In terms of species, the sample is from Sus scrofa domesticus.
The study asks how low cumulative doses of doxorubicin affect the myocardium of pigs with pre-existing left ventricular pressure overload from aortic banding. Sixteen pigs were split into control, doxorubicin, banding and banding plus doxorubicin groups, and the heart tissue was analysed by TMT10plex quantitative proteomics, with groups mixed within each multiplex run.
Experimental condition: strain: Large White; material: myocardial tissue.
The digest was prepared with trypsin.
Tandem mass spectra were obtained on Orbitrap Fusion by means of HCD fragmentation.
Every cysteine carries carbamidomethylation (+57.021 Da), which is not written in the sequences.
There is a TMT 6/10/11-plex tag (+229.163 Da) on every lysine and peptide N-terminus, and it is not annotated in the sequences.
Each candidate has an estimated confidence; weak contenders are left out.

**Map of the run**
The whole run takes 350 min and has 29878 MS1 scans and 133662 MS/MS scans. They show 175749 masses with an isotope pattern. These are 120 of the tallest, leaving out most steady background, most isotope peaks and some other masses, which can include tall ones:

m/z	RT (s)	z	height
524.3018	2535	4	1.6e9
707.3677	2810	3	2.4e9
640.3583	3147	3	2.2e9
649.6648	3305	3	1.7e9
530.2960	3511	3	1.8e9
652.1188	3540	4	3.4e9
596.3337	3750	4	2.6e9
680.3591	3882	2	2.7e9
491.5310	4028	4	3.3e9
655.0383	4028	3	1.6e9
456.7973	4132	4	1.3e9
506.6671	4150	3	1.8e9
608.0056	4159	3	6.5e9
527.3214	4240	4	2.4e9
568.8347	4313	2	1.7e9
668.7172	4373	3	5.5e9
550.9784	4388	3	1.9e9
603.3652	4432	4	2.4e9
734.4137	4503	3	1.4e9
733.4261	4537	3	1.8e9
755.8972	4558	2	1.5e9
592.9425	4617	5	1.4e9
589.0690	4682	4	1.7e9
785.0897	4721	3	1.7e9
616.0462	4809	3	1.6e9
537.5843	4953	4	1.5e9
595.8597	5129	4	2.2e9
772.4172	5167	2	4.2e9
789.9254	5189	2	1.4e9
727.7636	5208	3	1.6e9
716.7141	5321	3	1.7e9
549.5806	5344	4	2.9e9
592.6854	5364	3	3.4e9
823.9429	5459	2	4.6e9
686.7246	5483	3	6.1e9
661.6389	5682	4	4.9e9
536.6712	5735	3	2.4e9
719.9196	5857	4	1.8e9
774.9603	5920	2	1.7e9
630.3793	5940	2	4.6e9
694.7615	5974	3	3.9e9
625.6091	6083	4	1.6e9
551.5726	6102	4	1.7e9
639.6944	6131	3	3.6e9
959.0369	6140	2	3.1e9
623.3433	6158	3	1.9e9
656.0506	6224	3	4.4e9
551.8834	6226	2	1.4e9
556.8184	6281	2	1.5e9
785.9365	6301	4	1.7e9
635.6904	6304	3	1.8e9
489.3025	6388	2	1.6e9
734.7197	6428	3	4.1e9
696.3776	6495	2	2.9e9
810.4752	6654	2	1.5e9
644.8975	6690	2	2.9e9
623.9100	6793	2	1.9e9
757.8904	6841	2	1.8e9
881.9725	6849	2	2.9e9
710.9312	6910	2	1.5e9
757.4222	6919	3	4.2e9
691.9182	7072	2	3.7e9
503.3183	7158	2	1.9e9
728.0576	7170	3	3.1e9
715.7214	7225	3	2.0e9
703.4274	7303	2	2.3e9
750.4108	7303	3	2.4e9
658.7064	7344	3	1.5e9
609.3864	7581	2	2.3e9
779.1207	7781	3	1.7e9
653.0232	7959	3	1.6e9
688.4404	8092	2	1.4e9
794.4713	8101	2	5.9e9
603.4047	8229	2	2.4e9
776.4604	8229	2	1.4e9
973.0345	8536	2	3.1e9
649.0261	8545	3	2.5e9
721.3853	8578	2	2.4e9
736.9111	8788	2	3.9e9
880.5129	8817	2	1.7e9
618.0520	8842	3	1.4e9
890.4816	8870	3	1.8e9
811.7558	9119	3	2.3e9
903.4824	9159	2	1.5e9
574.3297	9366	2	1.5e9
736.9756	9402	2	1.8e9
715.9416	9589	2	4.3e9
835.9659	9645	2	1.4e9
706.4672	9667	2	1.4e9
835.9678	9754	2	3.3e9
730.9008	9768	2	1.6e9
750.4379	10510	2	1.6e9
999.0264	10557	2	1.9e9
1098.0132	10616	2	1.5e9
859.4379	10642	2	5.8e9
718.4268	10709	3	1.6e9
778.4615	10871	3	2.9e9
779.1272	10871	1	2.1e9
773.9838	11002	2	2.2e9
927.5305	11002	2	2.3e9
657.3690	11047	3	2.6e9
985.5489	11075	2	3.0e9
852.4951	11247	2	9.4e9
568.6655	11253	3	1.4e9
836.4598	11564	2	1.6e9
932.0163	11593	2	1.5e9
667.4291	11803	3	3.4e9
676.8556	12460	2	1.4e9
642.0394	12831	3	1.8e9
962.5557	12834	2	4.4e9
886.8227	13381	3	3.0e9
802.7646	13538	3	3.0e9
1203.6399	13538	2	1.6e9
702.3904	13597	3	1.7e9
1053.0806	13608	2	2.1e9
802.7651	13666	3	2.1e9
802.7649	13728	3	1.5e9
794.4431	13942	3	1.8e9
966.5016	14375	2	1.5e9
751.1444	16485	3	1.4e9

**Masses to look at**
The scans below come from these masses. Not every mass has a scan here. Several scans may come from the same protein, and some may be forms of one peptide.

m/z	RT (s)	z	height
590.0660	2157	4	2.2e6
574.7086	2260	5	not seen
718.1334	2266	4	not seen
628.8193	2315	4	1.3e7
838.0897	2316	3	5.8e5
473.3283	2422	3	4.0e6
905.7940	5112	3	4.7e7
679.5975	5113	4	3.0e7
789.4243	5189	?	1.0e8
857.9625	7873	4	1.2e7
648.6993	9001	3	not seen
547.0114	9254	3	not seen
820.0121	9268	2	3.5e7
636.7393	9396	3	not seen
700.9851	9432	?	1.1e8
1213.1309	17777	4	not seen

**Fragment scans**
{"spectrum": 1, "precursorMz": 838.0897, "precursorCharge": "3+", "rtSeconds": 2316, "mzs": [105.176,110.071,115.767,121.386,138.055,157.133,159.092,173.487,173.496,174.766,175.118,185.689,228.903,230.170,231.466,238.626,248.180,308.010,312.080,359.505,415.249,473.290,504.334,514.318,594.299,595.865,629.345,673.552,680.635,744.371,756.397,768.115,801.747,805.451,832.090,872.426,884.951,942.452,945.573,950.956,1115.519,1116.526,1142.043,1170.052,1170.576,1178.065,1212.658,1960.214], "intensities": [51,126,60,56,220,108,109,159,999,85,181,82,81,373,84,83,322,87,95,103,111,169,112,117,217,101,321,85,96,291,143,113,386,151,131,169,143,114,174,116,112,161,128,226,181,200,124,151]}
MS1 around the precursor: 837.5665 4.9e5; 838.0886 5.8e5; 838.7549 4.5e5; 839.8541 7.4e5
Candidates, best first:
  GAGVDDQENWHEGKENIR | high
What each peak is:
- imm(H), 110.071
- imm(W), 159.092
- y(1), 175.118
- intact tag, 230.170
- b(3), 415.249
- y(6)^2, 473.290
- b(4), 514.318
- b(5), 629.345
- b(6), 744.371
- y(10)^2, 756.397
- prec-H2O^3, 832.090
- b(7), 872.426
- y(12)^2, 884.951
- y(13)^2, 942.452
- y(6), 945.573
- b(9), 1115.519

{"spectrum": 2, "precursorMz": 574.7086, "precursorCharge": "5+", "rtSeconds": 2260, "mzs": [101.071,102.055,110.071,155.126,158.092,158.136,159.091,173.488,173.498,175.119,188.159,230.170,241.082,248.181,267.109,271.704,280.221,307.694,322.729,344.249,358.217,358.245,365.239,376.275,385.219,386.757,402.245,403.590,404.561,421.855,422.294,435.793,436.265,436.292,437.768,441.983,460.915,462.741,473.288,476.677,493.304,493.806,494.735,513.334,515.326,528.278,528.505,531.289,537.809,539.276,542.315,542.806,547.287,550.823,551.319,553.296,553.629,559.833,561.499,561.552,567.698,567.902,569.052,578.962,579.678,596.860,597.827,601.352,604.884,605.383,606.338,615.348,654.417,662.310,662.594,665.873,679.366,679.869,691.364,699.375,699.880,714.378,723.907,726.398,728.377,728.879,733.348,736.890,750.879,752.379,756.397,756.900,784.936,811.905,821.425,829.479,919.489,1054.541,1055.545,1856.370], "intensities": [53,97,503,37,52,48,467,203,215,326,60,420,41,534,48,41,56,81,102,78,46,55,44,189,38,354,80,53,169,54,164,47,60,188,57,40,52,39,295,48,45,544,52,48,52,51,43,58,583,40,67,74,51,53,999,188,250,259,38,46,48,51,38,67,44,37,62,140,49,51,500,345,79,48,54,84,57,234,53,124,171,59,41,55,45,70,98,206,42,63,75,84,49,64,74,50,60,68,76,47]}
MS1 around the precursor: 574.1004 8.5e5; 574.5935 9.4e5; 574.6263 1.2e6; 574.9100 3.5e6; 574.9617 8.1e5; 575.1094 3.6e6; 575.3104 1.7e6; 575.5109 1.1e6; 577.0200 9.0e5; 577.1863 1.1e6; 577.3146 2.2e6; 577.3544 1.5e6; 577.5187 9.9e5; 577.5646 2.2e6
Against scan 1, this peptide measures about 357.26 Da heavier. Recurring here: that scan's y(1), y(6)^2 and y(10)^2.
Candidates, best first:
  KGAGVDDQENWHEGKENIR | high
What each peak is:
- imm(Q), 101.071
- imm(E), 102.055
- imm(H), 110.071
- y(1)-NH3, 158.092
- imm(W), 159.091
- y(1), 175.119
- intact tag, 230.170
- int(HE), 267.109
- b(2)^2, 322.729
- b(3)^2, 358.245
- y(3)-NH3, 385.219
- b(4)^2, 386.757
- y(3), 402.245
- y(8)^3, 404.561
- y(5)-NH3^2, 436.265
- b(5)^2, 436.292
- y(6)^2, 473.288
- b(6)^2, 493.806
- y(4), 531.289
- y(7)^2, 537.809
- b(7)-H2O^2, 542.315
- b(7)-NH3^2, 542.806
- b(7)^2, 551.319
- y(8)-NH3^2, 597.827
- int(KEN), 601.352
- y(8)^2, 606.338
- b(8)^2, 615.348
- b(9)^2, 679.869
- y(9)^2, 699.375
- y(9)^2 M+1, 699.880
- b(10)-NH3^2, 728.377
- b(10)-NH3^2 M+1, 728.879
- b(10)^2, 736.890
- y(10)^2, 756.397
- y(10)^2 M+1, 756.900
- b(11)-NH3^2, 821.425

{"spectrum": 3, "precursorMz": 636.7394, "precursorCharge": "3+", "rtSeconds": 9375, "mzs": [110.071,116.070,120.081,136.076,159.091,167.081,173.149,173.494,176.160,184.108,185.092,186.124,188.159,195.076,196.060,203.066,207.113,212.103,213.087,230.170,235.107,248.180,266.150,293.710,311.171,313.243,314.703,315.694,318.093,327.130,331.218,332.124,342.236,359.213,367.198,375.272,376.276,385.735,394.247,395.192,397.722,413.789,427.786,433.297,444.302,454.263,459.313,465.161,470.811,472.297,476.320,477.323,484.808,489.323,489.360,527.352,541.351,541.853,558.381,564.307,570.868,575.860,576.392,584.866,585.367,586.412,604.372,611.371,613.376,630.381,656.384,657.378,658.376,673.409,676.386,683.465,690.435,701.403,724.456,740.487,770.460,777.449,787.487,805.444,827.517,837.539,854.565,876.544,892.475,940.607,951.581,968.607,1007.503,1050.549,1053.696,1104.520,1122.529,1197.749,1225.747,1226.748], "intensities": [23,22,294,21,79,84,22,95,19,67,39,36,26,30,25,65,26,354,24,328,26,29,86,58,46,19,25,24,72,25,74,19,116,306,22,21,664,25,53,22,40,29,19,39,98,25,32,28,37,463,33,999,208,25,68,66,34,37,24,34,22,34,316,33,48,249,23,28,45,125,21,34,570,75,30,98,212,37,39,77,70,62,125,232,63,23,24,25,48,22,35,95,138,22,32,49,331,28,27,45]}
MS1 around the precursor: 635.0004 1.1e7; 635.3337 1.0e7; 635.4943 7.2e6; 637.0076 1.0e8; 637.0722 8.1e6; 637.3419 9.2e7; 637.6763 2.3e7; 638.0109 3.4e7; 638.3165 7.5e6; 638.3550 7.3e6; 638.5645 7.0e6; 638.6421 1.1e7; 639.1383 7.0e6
Candidates, best first:
  LREILNISGPPLK | fairly high
What each peak is:
- intact tag, 230.170
- y(3)^2, 293.710
- b(3)^2, 314.703
- y(4)^2, 342.236
- y(1), 376.276
- b(5)^2, 427.786
- b(6)^2, 484.808
- y(2), 489.360
- b(7)^2, 541.351
- b(7)^2 M+1, 541.853
- b(8)-H2O^2, 575.860
- b(8)^2, 584.866
- y(3), 586.412
- b(9)-H2O^2, 604.372
- b(3)-NH3, 611.371
- b(9)^2, 613.376
- y(4), 683.465
- b(4)-NH3, 724.456
- y(5), 740.487
- y(6), 827.517
- b(5)-NH3, 837.539
- b(5), 854.565
- y(7), 940.607
- b(6)-NH3, 951.581
- b(6), 968.607
- a(9), 1197.749
- b(9), 1225.747
Further peaks fit a co-eluting peptide: ELWFSDDPNVTK, charge 3, m/z 637.01; its peaks: b(2) 472.297, y(2) 477.323, y(3) 576.392, b(3) 658.376, y(4) 690.435, y(5) 787.487, b(4) 805.444, b(5) 892.475, b(6) 1007.503, b(7) 1122.529

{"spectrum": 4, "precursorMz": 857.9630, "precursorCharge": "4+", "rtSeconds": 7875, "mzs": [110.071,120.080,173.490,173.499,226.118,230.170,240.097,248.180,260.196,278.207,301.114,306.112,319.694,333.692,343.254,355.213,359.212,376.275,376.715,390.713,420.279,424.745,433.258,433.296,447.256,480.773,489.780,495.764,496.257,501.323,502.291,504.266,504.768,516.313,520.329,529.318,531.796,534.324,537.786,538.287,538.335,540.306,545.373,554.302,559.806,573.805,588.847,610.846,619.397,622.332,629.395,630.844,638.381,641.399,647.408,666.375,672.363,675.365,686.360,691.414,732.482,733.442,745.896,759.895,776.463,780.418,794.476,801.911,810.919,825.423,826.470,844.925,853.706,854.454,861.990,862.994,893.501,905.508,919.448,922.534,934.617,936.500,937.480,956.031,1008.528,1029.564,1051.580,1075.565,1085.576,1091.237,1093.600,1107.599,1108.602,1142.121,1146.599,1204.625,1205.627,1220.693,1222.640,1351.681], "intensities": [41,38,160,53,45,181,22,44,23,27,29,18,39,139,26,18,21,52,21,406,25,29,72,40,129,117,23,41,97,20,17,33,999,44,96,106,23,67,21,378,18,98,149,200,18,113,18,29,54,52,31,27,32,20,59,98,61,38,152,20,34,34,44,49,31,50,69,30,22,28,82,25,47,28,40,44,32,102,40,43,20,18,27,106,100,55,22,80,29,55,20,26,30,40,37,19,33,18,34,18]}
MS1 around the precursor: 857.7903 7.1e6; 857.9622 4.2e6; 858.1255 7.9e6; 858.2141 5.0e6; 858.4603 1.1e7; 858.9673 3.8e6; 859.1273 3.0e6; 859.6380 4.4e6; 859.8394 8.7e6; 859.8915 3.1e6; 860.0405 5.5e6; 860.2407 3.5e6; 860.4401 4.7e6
Candidates, best first:
  EKEDDAPQFTSAGENFDKLVSGK | high
What each peak is:
- imm(F), 120.080
- intact tag, 230.170
- int(GEN), 301.114
- b(1), 359.212
- y(1), 376.275
- y(2), 433.296
- b(4)^2, 480.773
- y(3), 520.329
- b(5)^2, 538.287
- y(6)^2, 545.373
- b(6)^2, 573.805
- y(4), 619.397
- b(7)^2, 622.332
- b(8)^2, 686.360
- y(5), 732.482
- y(9)^2, 733.442
- b(9)^2, 759.895
- b(10)-NH3^2, 801.911
- y(11)^2, 826.470
- b(11)-H2O^2, 844.925
- prec-NH3^4, 853.706
- y(12)^2, 861.990
- y(13)^2, 905.508
- b(19)^3, 937.480
- y(14)^2, 956.031
- y(15)^2, 1029.564
- b(5), 1075.565
- y(16)^2, 1093.600
- y(17)^2, 1142.121
- b(6), 1146.599

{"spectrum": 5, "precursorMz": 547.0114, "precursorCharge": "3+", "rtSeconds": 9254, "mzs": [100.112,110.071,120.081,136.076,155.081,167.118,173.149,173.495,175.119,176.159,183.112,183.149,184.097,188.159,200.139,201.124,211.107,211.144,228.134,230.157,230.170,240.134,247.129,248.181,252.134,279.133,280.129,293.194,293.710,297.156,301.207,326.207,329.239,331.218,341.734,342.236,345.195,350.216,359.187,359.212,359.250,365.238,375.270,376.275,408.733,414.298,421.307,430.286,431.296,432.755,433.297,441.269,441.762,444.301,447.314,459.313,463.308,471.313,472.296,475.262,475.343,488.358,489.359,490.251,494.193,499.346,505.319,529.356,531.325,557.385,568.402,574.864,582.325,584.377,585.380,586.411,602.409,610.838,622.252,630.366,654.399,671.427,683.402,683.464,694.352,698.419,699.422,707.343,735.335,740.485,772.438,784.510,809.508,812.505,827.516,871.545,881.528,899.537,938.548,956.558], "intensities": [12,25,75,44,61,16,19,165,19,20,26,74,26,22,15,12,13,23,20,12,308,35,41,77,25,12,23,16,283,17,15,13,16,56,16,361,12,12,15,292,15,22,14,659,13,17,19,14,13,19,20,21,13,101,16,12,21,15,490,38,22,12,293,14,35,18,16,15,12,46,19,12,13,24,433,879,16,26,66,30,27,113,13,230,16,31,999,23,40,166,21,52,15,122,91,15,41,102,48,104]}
Relative to scan 3, this peptide measures about 269.18 Da lighter. Recurring here: that scan's y(1), y(2), y(3), y(3)^2, y(4), y(4)^2, y(5) and y(6). Shifted by that mass: that scan's b(5) to 585.380 (b(3) here), b(6) to 699.422 (b(4) here), b(9) to 956.558 (b(7) here).
Candidates, best first:
  EILNISGPPLK | high
What each peak is:
- int(GP), 155.081
- int(IS-H2O), 183.112
- int(PL-CO), 183.149
- int(LN-CO), 200.139
- int(IS), 201.124
- int(PL), 211.144
- int(LN), 228.134
- intact tag, 230.170
- int(GPP), 252.134
- y(3)^2, 293.710
- a(1), 331.218
- y(4)^2, 342.236
- b(1), 359.212
- y(1)-NH3, 359.250
- y(1), 376.275
- a(2), 444.301
- b(2), 472.296
- y(2), 489.359
- a(3), 557.385
- y(3)-H2O, 568.402
- b(3), 585.380
- y(3), 586.411
- a(4), 671.427
- y(4), 683.464
- b(4), 699.422
- y(5), 740.485
- a(5), 784.510
- y(6)-H2O, 809.508
- b(5), 812.505
- y(6), 827.516
- a(6), 871.545
- b(6)-H2O, 881.528
- b(6), 899.537
- b(7)-H2O, 938.548
- b(7), 956.558

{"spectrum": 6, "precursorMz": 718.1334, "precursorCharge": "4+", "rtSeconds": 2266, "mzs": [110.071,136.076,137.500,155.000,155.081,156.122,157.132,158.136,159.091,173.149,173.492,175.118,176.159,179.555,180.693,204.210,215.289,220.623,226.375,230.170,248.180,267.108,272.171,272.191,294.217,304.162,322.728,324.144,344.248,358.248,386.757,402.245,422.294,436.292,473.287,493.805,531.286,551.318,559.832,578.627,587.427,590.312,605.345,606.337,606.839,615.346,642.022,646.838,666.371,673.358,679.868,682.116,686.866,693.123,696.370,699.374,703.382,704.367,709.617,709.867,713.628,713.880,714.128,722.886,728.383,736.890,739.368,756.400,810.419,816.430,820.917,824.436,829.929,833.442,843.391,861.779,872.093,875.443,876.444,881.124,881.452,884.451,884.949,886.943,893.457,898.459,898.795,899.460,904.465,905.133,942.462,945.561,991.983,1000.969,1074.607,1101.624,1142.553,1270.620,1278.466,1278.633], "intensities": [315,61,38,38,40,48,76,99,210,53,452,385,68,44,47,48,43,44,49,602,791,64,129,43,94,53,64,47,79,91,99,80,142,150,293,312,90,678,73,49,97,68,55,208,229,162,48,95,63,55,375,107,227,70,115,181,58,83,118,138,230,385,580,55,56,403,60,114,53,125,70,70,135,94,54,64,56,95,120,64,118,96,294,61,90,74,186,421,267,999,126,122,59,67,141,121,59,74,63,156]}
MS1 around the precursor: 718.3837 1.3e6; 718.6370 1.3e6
The same neutral mass as scan 2, at another charge and at about the same time. Recurring here: that scan's b(10)^2, y(1), y(3), y(4), y(6)^2, y(8)^2, y(9)^2 and y(10)^2.
Candidates, best first:
  KGAGVDDQENWHEGKENIR | high
What each peak is:
- imm(H), 110.071
- imm(W), 159.091
- y(1), 175.118
- intact tag, 230.170
- int(HE), 267.108
- b(1)^2, 294.217
- b(2)^2, 322.728
- int(WH), 324.144
- b(3)^2, 358.248
- b(4)^2, 386.757
- y(3), 402.245
- b(5)^2, 436.292
- y(6)^2, 473.287
- b(6)^2, 493.805
- y(4), 531.286
- b(7)^2, 551.318
- b(1), 587.427
- y(8)^2, 606.337
- b(8)-NH3^2, 606.839
- b(8)^2, 615.346
- b(9)^2, 679.868
- y(9)^2, 699.374
- prec-H2O^4, 713.628
- prec-NH3^4, 713.880
- prec-NH3^4 M+1, 714.128
- b(10)-NH3^2, 728.383
- b(10)^2, 736.890
- y(10)^2, 756.400
- y(11)^2, 820.917
- b(11)^2, 829.929
- y(12)-NH3^2, 876.444
- y(12)^2, 884.949
- b(12)^2, 898.459
- y(13)^2, 942.462
- y(6), 945.561
- y(7), 1074.607
- b(7), 1101.624

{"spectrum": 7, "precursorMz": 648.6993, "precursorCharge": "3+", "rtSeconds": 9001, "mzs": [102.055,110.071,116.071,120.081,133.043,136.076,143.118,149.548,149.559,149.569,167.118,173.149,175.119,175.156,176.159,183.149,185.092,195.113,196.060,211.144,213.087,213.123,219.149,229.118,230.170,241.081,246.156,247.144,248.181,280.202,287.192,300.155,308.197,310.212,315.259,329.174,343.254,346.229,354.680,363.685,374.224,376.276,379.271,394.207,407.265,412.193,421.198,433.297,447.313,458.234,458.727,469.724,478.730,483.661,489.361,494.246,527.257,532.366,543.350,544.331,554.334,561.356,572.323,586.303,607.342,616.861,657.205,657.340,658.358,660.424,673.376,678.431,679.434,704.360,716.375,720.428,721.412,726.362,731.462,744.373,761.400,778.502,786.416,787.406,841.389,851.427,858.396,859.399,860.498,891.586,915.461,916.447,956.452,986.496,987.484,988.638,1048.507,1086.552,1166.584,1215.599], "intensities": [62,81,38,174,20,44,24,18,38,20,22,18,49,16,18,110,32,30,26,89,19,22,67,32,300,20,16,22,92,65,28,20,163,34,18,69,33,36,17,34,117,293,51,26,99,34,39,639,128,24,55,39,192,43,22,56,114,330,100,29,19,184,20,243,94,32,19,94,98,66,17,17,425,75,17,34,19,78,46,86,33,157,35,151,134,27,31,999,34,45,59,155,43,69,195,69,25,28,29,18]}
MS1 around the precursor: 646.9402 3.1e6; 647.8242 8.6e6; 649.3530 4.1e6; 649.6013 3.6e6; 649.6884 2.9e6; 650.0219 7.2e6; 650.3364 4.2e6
Candidates, best first:
  GSPDASDPPLVFVGK | high
What each peak is:
- imm(F), 120.081
- int(PP-CO), 167.118
- int(PL-CO), 183.149
- int(SP), 185.092
- int(PP), 195.113
- int(PL), 211.144
- int(PD), 213.087
- int(VF-CO), 219.149
- intact tag, 230.170
- int(VF), 247.144
- b(1), 287.192
- int(PPL), 308.197
- int(PLV), 310.212
- a(2), 346.229
- b(2), 374.224
- y(1), 376.276
- int(PPLV), 407.265
- y(2), 433.297
- y(3), 532.366
- y(8)^2, 543.350
- int(PPLVF), 554.334
- b(4), 586.303
- b(5), 657.340
- y(4), 679.434
- a(6), 716.375
- b(6)-H2O, 726.362
- b(6), 744.373
- y(5), 778.502
- b(7)-H2O, 841.389
- b(7), 859.399
- y(6), 891.586
- b(8), 956.452
- y(7), 988.638
- b(10), 1166.584

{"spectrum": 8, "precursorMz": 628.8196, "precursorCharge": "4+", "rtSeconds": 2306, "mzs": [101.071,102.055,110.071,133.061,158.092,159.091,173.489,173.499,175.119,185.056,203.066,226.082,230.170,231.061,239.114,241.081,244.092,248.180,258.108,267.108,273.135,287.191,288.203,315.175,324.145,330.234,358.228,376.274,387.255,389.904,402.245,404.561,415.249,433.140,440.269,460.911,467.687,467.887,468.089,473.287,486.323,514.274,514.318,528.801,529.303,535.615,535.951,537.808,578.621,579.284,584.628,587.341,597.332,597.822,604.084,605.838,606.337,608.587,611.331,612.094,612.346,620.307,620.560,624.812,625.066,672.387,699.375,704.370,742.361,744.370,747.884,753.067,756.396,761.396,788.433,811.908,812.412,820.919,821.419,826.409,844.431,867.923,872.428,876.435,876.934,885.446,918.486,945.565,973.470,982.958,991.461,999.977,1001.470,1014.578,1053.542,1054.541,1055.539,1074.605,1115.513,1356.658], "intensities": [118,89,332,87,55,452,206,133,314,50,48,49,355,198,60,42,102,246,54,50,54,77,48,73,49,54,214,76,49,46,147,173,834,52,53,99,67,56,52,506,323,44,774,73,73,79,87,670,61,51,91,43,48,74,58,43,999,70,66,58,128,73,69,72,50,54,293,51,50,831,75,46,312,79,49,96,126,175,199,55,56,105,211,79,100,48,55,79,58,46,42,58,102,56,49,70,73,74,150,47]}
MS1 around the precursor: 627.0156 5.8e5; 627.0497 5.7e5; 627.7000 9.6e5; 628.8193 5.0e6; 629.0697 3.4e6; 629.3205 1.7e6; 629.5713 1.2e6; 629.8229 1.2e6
Same neutral mass as scan 1, at another charge and at about the same time. The peaks in common include that scan's b(4), b(6), b(7), b(9), y(1), y(6), y(6)^2 and y(10)^2.
Candidates, best first:
  GAGVDDQENWHEGKENIR | high
What each peak is:
- imm(Q), 101.071
- imm(E), 102.055
- imm(H), 110.071
- y(1)-NH3, 158.092
- imm(W), 159.091
- y(1), 175.119
- int(DD-CO), 203.066
- intact tag, 230.170
- int(DD), 231.061
- int(HE-CO), 239.114
- int(DQ), 244.092
- int(QE), 258.108
- int(HE), 267.108
- b(1), 287.191
- y(2), 288.203
- int(WH), 324.145
- a(2), 330.234
- b(2), 358.228
- a(3), 387.255
- y(3), 402.245
- y(8)^3, 404.561
- b(3), 415.249
- y(6)^2, 473.287
- a(4), 486.323
- b(4), 514.318
- y(7)-H2O^2, 528.801
- y(7)-H2O^2 M+1, 529.303
- y(7)^2, 537.808
- y(8)-H2O^2, 597.332
- y(8)-NH3^2, 597.822
- y(8)^2, 606.337
- b(5)-H2O, 611.331
- y(9)^2, 699.375
- b(16)^3, 742.361
- b(6), 744.370
- y(10)-NH3^2, 747.884
- y(10)^2, 756.396
- y(11)-H2O^2, 811.908
- y(11)-NH3^2, 812.412
- y(11)^2, 820.919
- y(11)^2 M+1, 821.419
- a(7), 844.431
- b(7), 872.428
- y(12)-NH3^2, 876.435
- y(12)-NH3^2 M+1, 876.934
- y(6), 945.565
- y(14)-NH3^2, 991.461
- y(14)^2, 999.977
- b(8), 1001.470
- y(7), 1074.605
- b(9), 1115.513

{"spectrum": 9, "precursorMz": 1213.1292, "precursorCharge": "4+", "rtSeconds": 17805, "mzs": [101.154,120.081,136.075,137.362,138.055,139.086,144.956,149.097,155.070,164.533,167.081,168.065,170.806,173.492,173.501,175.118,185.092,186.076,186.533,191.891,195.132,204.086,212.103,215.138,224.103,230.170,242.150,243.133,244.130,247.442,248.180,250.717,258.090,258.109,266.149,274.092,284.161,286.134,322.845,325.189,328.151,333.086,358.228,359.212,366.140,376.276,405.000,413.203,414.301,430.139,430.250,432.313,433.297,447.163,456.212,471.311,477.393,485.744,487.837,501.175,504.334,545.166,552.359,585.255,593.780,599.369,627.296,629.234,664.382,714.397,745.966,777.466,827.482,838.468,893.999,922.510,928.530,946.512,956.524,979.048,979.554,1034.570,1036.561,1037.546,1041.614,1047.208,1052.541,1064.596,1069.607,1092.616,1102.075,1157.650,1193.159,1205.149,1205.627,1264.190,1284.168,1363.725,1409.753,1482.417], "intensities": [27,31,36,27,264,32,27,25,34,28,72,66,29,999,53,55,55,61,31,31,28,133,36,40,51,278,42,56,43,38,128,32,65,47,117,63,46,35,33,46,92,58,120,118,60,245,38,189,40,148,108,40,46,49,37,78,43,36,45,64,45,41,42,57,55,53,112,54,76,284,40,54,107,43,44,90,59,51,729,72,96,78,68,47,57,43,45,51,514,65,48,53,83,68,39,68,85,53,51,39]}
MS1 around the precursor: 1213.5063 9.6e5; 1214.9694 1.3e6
Candidates, best first:
  QIQDLEIPSVEVDPCGDAQAAAEGAVLGLYEYDELKQK | fairly high
What each peak is:
- imm(Y), 136.075
- intact tag, 230.170
- int(AEG), 258.109
- int(PSV-H2O), 266.149
- int(PSV), 284.161
- int(CGD), 333.086
- b(1), 358.228
- y(1), 376.276
- int(PSVE), 413.203
- int(DPCG), 430.139
- b(2), 471.311
- y(4)^2, 487.837
- int(PCGDA), 501.175
- y(2), 504.334
- y(5)^2, 552.359
- b(3), 599.369
- int(PSVEVD), 627.296
- int(PCGDAQ), 629.234
- b(4), 714.397
- b(5), 827.482
- y(10)^2, 893.999
- y(11)^2, 922.510
- a(6), 928.530
- b(6), 956.524
- y(12)^2, 979.048
- y(12)^2 M+1, 979.554
- a(7), 1041.614
- b(7), 1069.607
- y(15)^2, 1092.616

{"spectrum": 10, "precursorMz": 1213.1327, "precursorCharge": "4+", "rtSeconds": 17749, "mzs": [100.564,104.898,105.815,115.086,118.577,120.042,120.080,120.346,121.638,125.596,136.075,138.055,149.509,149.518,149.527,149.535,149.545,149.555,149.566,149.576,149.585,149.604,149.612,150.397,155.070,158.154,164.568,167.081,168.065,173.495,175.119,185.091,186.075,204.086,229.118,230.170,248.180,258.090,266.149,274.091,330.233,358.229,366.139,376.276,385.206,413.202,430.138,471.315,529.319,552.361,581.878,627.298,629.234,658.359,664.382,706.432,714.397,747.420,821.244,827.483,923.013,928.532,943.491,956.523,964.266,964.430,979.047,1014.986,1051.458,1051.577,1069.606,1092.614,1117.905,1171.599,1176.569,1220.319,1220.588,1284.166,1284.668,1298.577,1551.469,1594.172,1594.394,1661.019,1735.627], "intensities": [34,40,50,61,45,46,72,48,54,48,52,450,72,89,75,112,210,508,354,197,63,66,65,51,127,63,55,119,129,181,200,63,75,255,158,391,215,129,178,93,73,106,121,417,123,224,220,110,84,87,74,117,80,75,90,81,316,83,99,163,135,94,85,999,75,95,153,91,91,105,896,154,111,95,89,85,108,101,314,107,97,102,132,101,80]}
Same precursor as scan 9. Recurring here: scan 9's b(4), b(5), b(6), b(7), y(1), y(5)^2, y(12)^2 and y(15)^2.
Candidates, best first:
  QIQDLEIPSVEVDPCGDAQAAAEGAVLGLYEYDELKQK | fairly high
What each peak is:
- imm(Y), 136.075
- intact tag, 230.170
- a(1), 330.233
- b(1), 358.229
- y(1), 376.276
- int(PSVE), 413.202
- int(DPCG), 430.138
- b(2), 471.315
- y(5)^2, 552.361
- int(PSVEVD), 627.298
- int(PCGDAQ), 629.234
- b(4), 714.397
- y(8)-NH3^2, 747.420
- b(5), 827.483
- a(6), 928.532
- b(6), 956.523
- y(12)^2, 979.047
- b(7), 1069.606
- y(15)^2, 1092.614

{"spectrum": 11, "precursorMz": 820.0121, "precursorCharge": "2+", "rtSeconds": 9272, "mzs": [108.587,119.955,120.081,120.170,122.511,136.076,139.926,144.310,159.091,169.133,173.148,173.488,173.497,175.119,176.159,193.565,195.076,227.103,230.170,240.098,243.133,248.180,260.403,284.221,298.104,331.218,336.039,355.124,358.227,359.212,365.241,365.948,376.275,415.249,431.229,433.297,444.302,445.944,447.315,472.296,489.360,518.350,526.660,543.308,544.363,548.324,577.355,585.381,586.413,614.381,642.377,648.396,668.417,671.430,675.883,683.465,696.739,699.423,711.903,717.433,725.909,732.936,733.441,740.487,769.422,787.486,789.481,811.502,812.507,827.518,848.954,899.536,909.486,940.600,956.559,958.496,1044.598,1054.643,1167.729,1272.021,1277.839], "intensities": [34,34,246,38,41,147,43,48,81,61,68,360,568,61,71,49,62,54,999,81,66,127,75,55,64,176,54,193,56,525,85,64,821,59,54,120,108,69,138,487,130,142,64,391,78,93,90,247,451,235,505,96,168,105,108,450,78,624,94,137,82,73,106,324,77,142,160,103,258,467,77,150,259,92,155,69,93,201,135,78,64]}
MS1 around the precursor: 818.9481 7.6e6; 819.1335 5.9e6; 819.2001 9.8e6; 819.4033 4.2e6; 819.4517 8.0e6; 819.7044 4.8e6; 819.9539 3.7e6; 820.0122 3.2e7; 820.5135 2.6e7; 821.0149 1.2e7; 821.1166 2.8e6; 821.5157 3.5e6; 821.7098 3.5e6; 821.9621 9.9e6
Same neutral mass as scan 5, at another charge and at about the same time. Recurring here: that scan's b(6), b(7), y(1), y(2), y(3), y(4), y(5) and y(6).
Candidates, best first:
  EILNISGPPLK | high
What each peak is:
- intact tag, 230.170
- a(1), 331.218
- b(1), 359.212
- y(1), 376.275
- a(2), 444.302
- b(2), 472.296
- y(2), 489.360
- b(3), 585.381
- y(3), 586.413
- a(4), 671.430
- y(4), 683.465
- b(4), 699.423
- y(5), 740.487
- prec-NH3^2, 811.502
- b(5), 812.507
- y(6), 827.518
- b(6), 899.536
- y(7), 940.600
- b(7), 956.559
- y(8), 1054.643
- y(9), 1167.729

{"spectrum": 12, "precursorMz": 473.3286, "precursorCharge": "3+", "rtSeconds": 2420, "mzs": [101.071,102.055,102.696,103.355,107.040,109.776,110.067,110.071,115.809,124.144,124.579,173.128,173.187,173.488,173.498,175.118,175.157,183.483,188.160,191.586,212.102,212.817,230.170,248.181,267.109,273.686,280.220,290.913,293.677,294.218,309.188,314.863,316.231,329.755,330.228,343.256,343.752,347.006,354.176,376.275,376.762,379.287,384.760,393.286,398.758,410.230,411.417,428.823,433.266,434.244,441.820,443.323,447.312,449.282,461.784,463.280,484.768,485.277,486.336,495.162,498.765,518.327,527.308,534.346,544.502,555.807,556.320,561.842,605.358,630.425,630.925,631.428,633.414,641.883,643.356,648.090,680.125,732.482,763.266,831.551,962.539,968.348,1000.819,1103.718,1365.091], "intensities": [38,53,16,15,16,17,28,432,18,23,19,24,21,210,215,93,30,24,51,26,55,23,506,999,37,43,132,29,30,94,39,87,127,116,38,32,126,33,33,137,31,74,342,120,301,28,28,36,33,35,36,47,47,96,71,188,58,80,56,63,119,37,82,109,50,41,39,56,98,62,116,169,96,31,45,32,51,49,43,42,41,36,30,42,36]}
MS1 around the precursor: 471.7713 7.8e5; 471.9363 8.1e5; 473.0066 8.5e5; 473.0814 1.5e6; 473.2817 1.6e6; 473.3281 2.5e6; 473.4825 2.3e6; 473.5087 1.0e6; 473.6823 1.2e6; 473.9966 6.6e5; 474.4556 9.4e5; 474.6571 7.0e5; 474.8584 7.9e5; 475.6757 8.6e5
Candidates, best first:
  KVVVSAK | fairly high
What each peak is:
- intact tag, 230.170
- b(1)^2, 294.218
- b(2)^2, 343.752
- y(1), 376.275
- b(3)^2, 393.286
- y(2), 447.312
- b(5)^2, 486.336
- y(3), 534.346
- y(4), 633.414
- y(5), 732.482
- y(6), 831.551

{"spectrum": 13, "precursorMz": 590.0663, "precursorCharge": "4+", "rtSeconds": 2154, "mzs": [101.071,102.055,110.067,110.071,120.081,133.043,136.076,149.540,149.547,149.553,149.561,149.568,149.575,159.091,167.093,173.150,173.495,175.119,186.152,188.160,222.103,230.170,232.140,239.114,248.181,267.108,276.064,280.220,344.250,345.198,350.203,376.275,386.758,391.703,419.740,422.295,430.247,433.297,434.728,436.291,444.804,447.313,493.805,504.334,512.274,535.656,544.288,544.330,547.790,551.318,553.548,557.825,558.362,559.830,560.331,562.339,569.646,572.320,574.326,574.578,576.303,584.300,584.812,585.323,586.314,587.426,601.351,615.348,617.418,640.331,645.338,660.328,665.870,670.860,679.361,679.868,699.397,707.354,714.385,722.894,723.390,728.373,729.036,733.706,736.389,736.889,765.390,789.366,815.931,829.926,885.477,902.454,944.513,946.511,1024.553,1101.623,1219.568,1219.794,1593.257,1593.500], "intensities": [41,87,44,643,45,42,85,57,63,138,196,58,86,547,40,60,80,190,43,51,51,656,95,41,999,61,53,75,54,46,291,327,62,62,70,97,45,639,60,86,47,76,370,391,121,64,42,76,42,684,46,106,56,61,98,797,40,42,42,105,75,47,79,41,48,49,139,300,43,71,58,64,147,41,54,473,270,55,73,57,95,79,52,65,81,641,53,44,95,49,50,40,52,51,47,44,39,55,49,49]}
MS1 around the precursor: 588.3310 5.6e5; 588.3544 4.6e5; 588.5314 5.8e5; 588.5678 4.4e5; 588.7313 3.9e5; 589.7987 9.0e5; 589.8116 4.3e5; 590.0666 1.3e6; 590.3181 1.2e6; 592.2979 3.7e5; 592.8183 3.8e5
Compared with scan 6, the neutral mass is about 512.27 Da lighter. Shared peaks include scan 6's b(5)^2, b(6)^2, b(7), b(7)^2, b(8)^2, b(9)^2, b(10)^2 and b(11)^2. Shifted by that mass, divided by the ion's charge: that scan's y(6) to 433.297 (y(2) here), y(7) to 562.339 (y(3) here), y(8)^2 to 350.203 (y(4)^2 here).
Candidates, best first:
  KGAGVDDQENWHEGK | high
What each peak is:
- imm(Q), 101.071
- imm(E), 102.055
- imm(H), 110.071
- imm(W), 159.091
- intact tag, 230.170
- int(HE-CO), 239.114
- int(HE), 267.108
- y(4)^2, 350.203
- y(1), 376.275
- b(4)^2, 386.758
- y(2), 433.297
- y(5)-NH3^2, 434.728
- b(5)^2, 436.291
- b(6)^2, 493.805
- y(3)-H2O, 544.330
- b(7)^2, 551.318
- y(3), 562.339
- b(1), 587.426
- b(8)^2, 615.348
- b(9)-H2O^2, 670.860
- b(9)^2, 679.868
- y(4), 699.397
- b(10)-NH3^2, 728.373
- b(10)^2, 736.889
- b(11)^2, 829.926
- y(5), 885.477
- b(7), 1101.623

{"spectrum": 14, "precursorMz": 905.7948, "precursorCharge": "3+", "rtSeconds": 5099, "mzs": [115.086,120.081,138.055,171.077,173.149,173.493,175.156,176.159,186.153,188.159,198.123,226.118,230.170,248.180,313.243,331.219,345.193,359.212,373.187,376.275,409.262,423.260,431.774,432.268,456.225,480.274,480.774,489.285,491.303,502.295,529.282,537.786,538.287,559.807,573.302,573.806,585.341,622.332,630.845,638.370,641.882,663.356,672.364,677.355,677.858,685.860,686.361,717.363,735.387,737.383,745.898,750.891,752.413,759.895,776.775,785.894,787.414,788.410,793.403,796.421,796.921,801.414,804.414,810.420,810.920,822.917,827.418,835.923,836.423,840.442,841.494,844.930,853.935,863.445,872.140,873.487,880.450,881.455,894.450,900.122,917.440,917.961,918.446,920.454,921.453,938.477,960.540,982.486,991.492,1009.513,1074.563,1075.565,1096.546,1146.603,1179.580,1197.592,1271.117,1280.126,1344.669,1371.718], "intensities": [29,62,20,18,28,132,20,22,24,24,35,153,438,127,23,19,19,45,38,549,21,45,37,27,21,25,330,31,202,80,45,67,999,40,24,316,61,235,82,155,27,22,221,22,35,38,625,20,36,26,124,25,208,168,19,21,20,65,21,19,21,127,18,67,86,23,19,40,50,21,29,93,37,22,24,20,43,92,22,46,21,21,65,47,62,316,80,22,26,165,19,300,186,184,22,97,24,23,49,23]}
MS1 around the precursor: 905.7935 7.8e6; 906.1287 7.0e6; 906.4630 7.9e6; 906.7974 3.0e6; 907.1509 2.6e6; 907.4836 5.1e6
Against scan 4, this peptide measures about 713.46 Da lighter. The peaks in common include scan 4's b(5), b(5)^2, b(6), b(6)^2, b(7)^2, b(8)^2, b(9)^2 and y(1).
Candidates, best first:
  EKEDDAPQFTSAGENFDK | high
What each peak is:
- imm(F), 120.081
- int(PQ-CO), 198.123
- int(PQ), 226.118
- intact tag, 230.170
- a(1), 331.219
- b(1), 359.212
- int(PQF), 373.187
- y(1), 376.275
- b(3)^2, 423.260
- b(4)^2, 480.774
- y(2), 491.303
- b(5)-H2O^2, 529.282
- b(5)^2, 538.287
- b(6)^2, 573.806
- b(7)^2, 622.332
- y(3), 638.370
- b(8)-H2O^2, 677.355
- b(8)-H2O^2 M+1, 677.858
- b(8)^2, 686.361
- int(KEDD), 717.363
- y(4)-NH3, 735.387
- b(9)-H2O^2, 750.891
- y(4), 752.413
- b(9)^2, 759.895
- b(10)-H2O^2, 801.414
- b(10)^2, 810.420
- b(10)^2 M+1, 810.920
- b(11)-H2O^2, 844.930
- b(11)^2, 853.935
- y(5)-H2O, 863.445
- b(12)-H2O^2, 880.450
- y(5), 881.455
- prec-NH3^3, 900.122
- b(13)^2, 917.961
- y(6)-NH3, 921.453
- y(6), 938.477
- b(4), 960.540
- b(14)^2, 982.486
- y(7), 1009.513
- b(5), 1075.565
- y(8), 1096.546
- b(6), 1146.603
- y(9)-H2O, 1179.580
- y(9), 1197.592
- y(10), 1344.669
- b(8), 1371.718

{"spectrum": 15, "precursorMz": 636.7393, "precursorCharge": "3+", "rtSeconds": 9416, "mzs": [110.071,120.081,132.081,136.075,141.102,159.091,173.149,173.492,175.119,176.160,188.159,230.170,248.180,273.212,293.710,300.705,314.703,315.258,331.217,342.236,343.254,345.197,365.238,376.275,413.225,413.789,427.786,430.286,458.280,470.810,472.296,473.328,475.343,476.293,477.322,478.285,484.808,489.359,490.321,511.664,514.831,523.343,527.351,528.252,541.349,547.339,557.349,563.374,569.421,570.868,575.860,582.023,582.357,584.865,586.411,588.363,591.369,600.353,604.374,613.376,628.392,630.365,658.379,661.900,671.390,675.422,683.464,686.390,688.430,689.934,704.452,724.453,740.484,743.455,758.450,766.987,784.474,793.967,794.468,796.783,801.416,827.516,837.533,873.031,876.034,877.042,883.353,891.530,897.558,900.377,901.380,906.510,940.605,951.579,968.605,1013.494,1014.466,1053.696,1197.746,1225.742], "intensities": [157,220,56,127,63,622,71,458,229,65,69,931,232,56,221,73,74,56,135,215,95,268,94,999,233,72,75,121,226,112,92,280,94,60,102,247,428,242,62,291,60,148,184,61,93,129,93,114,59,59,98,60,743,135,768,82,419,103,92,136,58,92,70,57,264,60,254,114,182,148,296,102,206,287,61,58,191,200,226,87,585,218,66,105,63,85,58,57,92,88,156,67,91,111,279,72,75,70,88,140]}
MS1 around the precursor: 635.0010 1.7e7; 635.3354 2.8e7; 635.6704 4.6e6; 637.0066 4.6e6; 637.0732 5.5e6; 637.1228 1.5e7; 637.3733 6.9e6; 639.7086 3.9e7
Same precursor as scan 3. Recurring here: scan 3's y(2), y(3), y(3)^2, y(4), y(4)^2, y(5), y(6) and y(7).
Candidates, best first:
  LREILNISGPPLK | fairly high
What each peak is:
- intact tag, 230.170
- y(3)^2, 293.710
- b(3)^2, 314.703
- a(1), 315.258
- y(4)^2, 342.236
- b(1), 343.254
- y(1), 376.275
- b(5)^2, 427.786
- b(6)-NH3^2, 476.293
- b(6)^2, 484.808
- y(2), 489.359
- b(7)^2, 541.349
- b(8)-H2O^2, 575.860
- b(8)^2, 584.865
- y(3), 586.411
- b(9)-H2O^2, 604.374
- b(9)^2, 613.376
- b(3), 628.392
- b(10)^2, 661.900
- y(4), 683.464
- b(4)-NH3, 724.453
- y(5), 740.484
- b(12)-NH3^2, 758.450
- y(6), 827.516
- b(5)-NH3, 837.533
- y(7), 940.605
- b(6)-NH3, 951.579
- b(6), 968.605
- a(9), 1197.746
- b(9), 1225.742

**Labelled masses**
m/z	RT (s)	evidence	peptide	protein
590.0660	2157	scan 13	KGAGVDDQENWHEGK	LAP3
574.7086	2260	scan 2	KGAGVDDQENWHEGKENIR	LAP3
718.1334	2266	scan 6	KGAGVDDQENWHEGKENIR	LAP3
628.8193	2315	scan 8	GAGVDDQENWHEGKENIR	LAP3
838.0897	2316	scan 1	GAGVDDQENWHEGKENIR	LAP3
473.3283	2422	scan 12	KVVVSAK	LAP3
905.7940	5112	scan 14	EKEDDAPQFTSAGENFDK	LAP3
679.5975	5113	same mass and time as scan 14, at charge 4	EKEDDAPQFTSAGENFDK	LAP3
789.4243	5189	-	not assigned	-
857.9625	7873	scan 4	EKEDDAPQFTSAGENFDKLVSGK	LAP3
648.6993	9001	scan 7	GSPDASDPPLVFVGK	LAP3
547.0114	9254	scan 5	EILNISGPPLK	LAP3
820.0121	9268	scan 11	EILNISGPPLK	LAP3
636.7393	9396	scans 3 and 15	LREILNISGPPLK	LAP3
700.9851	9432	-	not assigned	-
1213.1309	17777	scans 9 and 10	QIQDLEIPSVEVDPCGDAQAAAEGAVLGLYEYDELKQK	LAP3

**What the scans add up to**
- Scans 1, 2, 3, 4, 5, 6, 7, 8, 9, 10, 11, 12, 13, 14 and 15: 10 peptides of Cytosol aminopeptidase (LAP3, P28839). These scans cover residues 44-79, 104-122, 131-168, 170-176 and 268-282 of its 519 residues.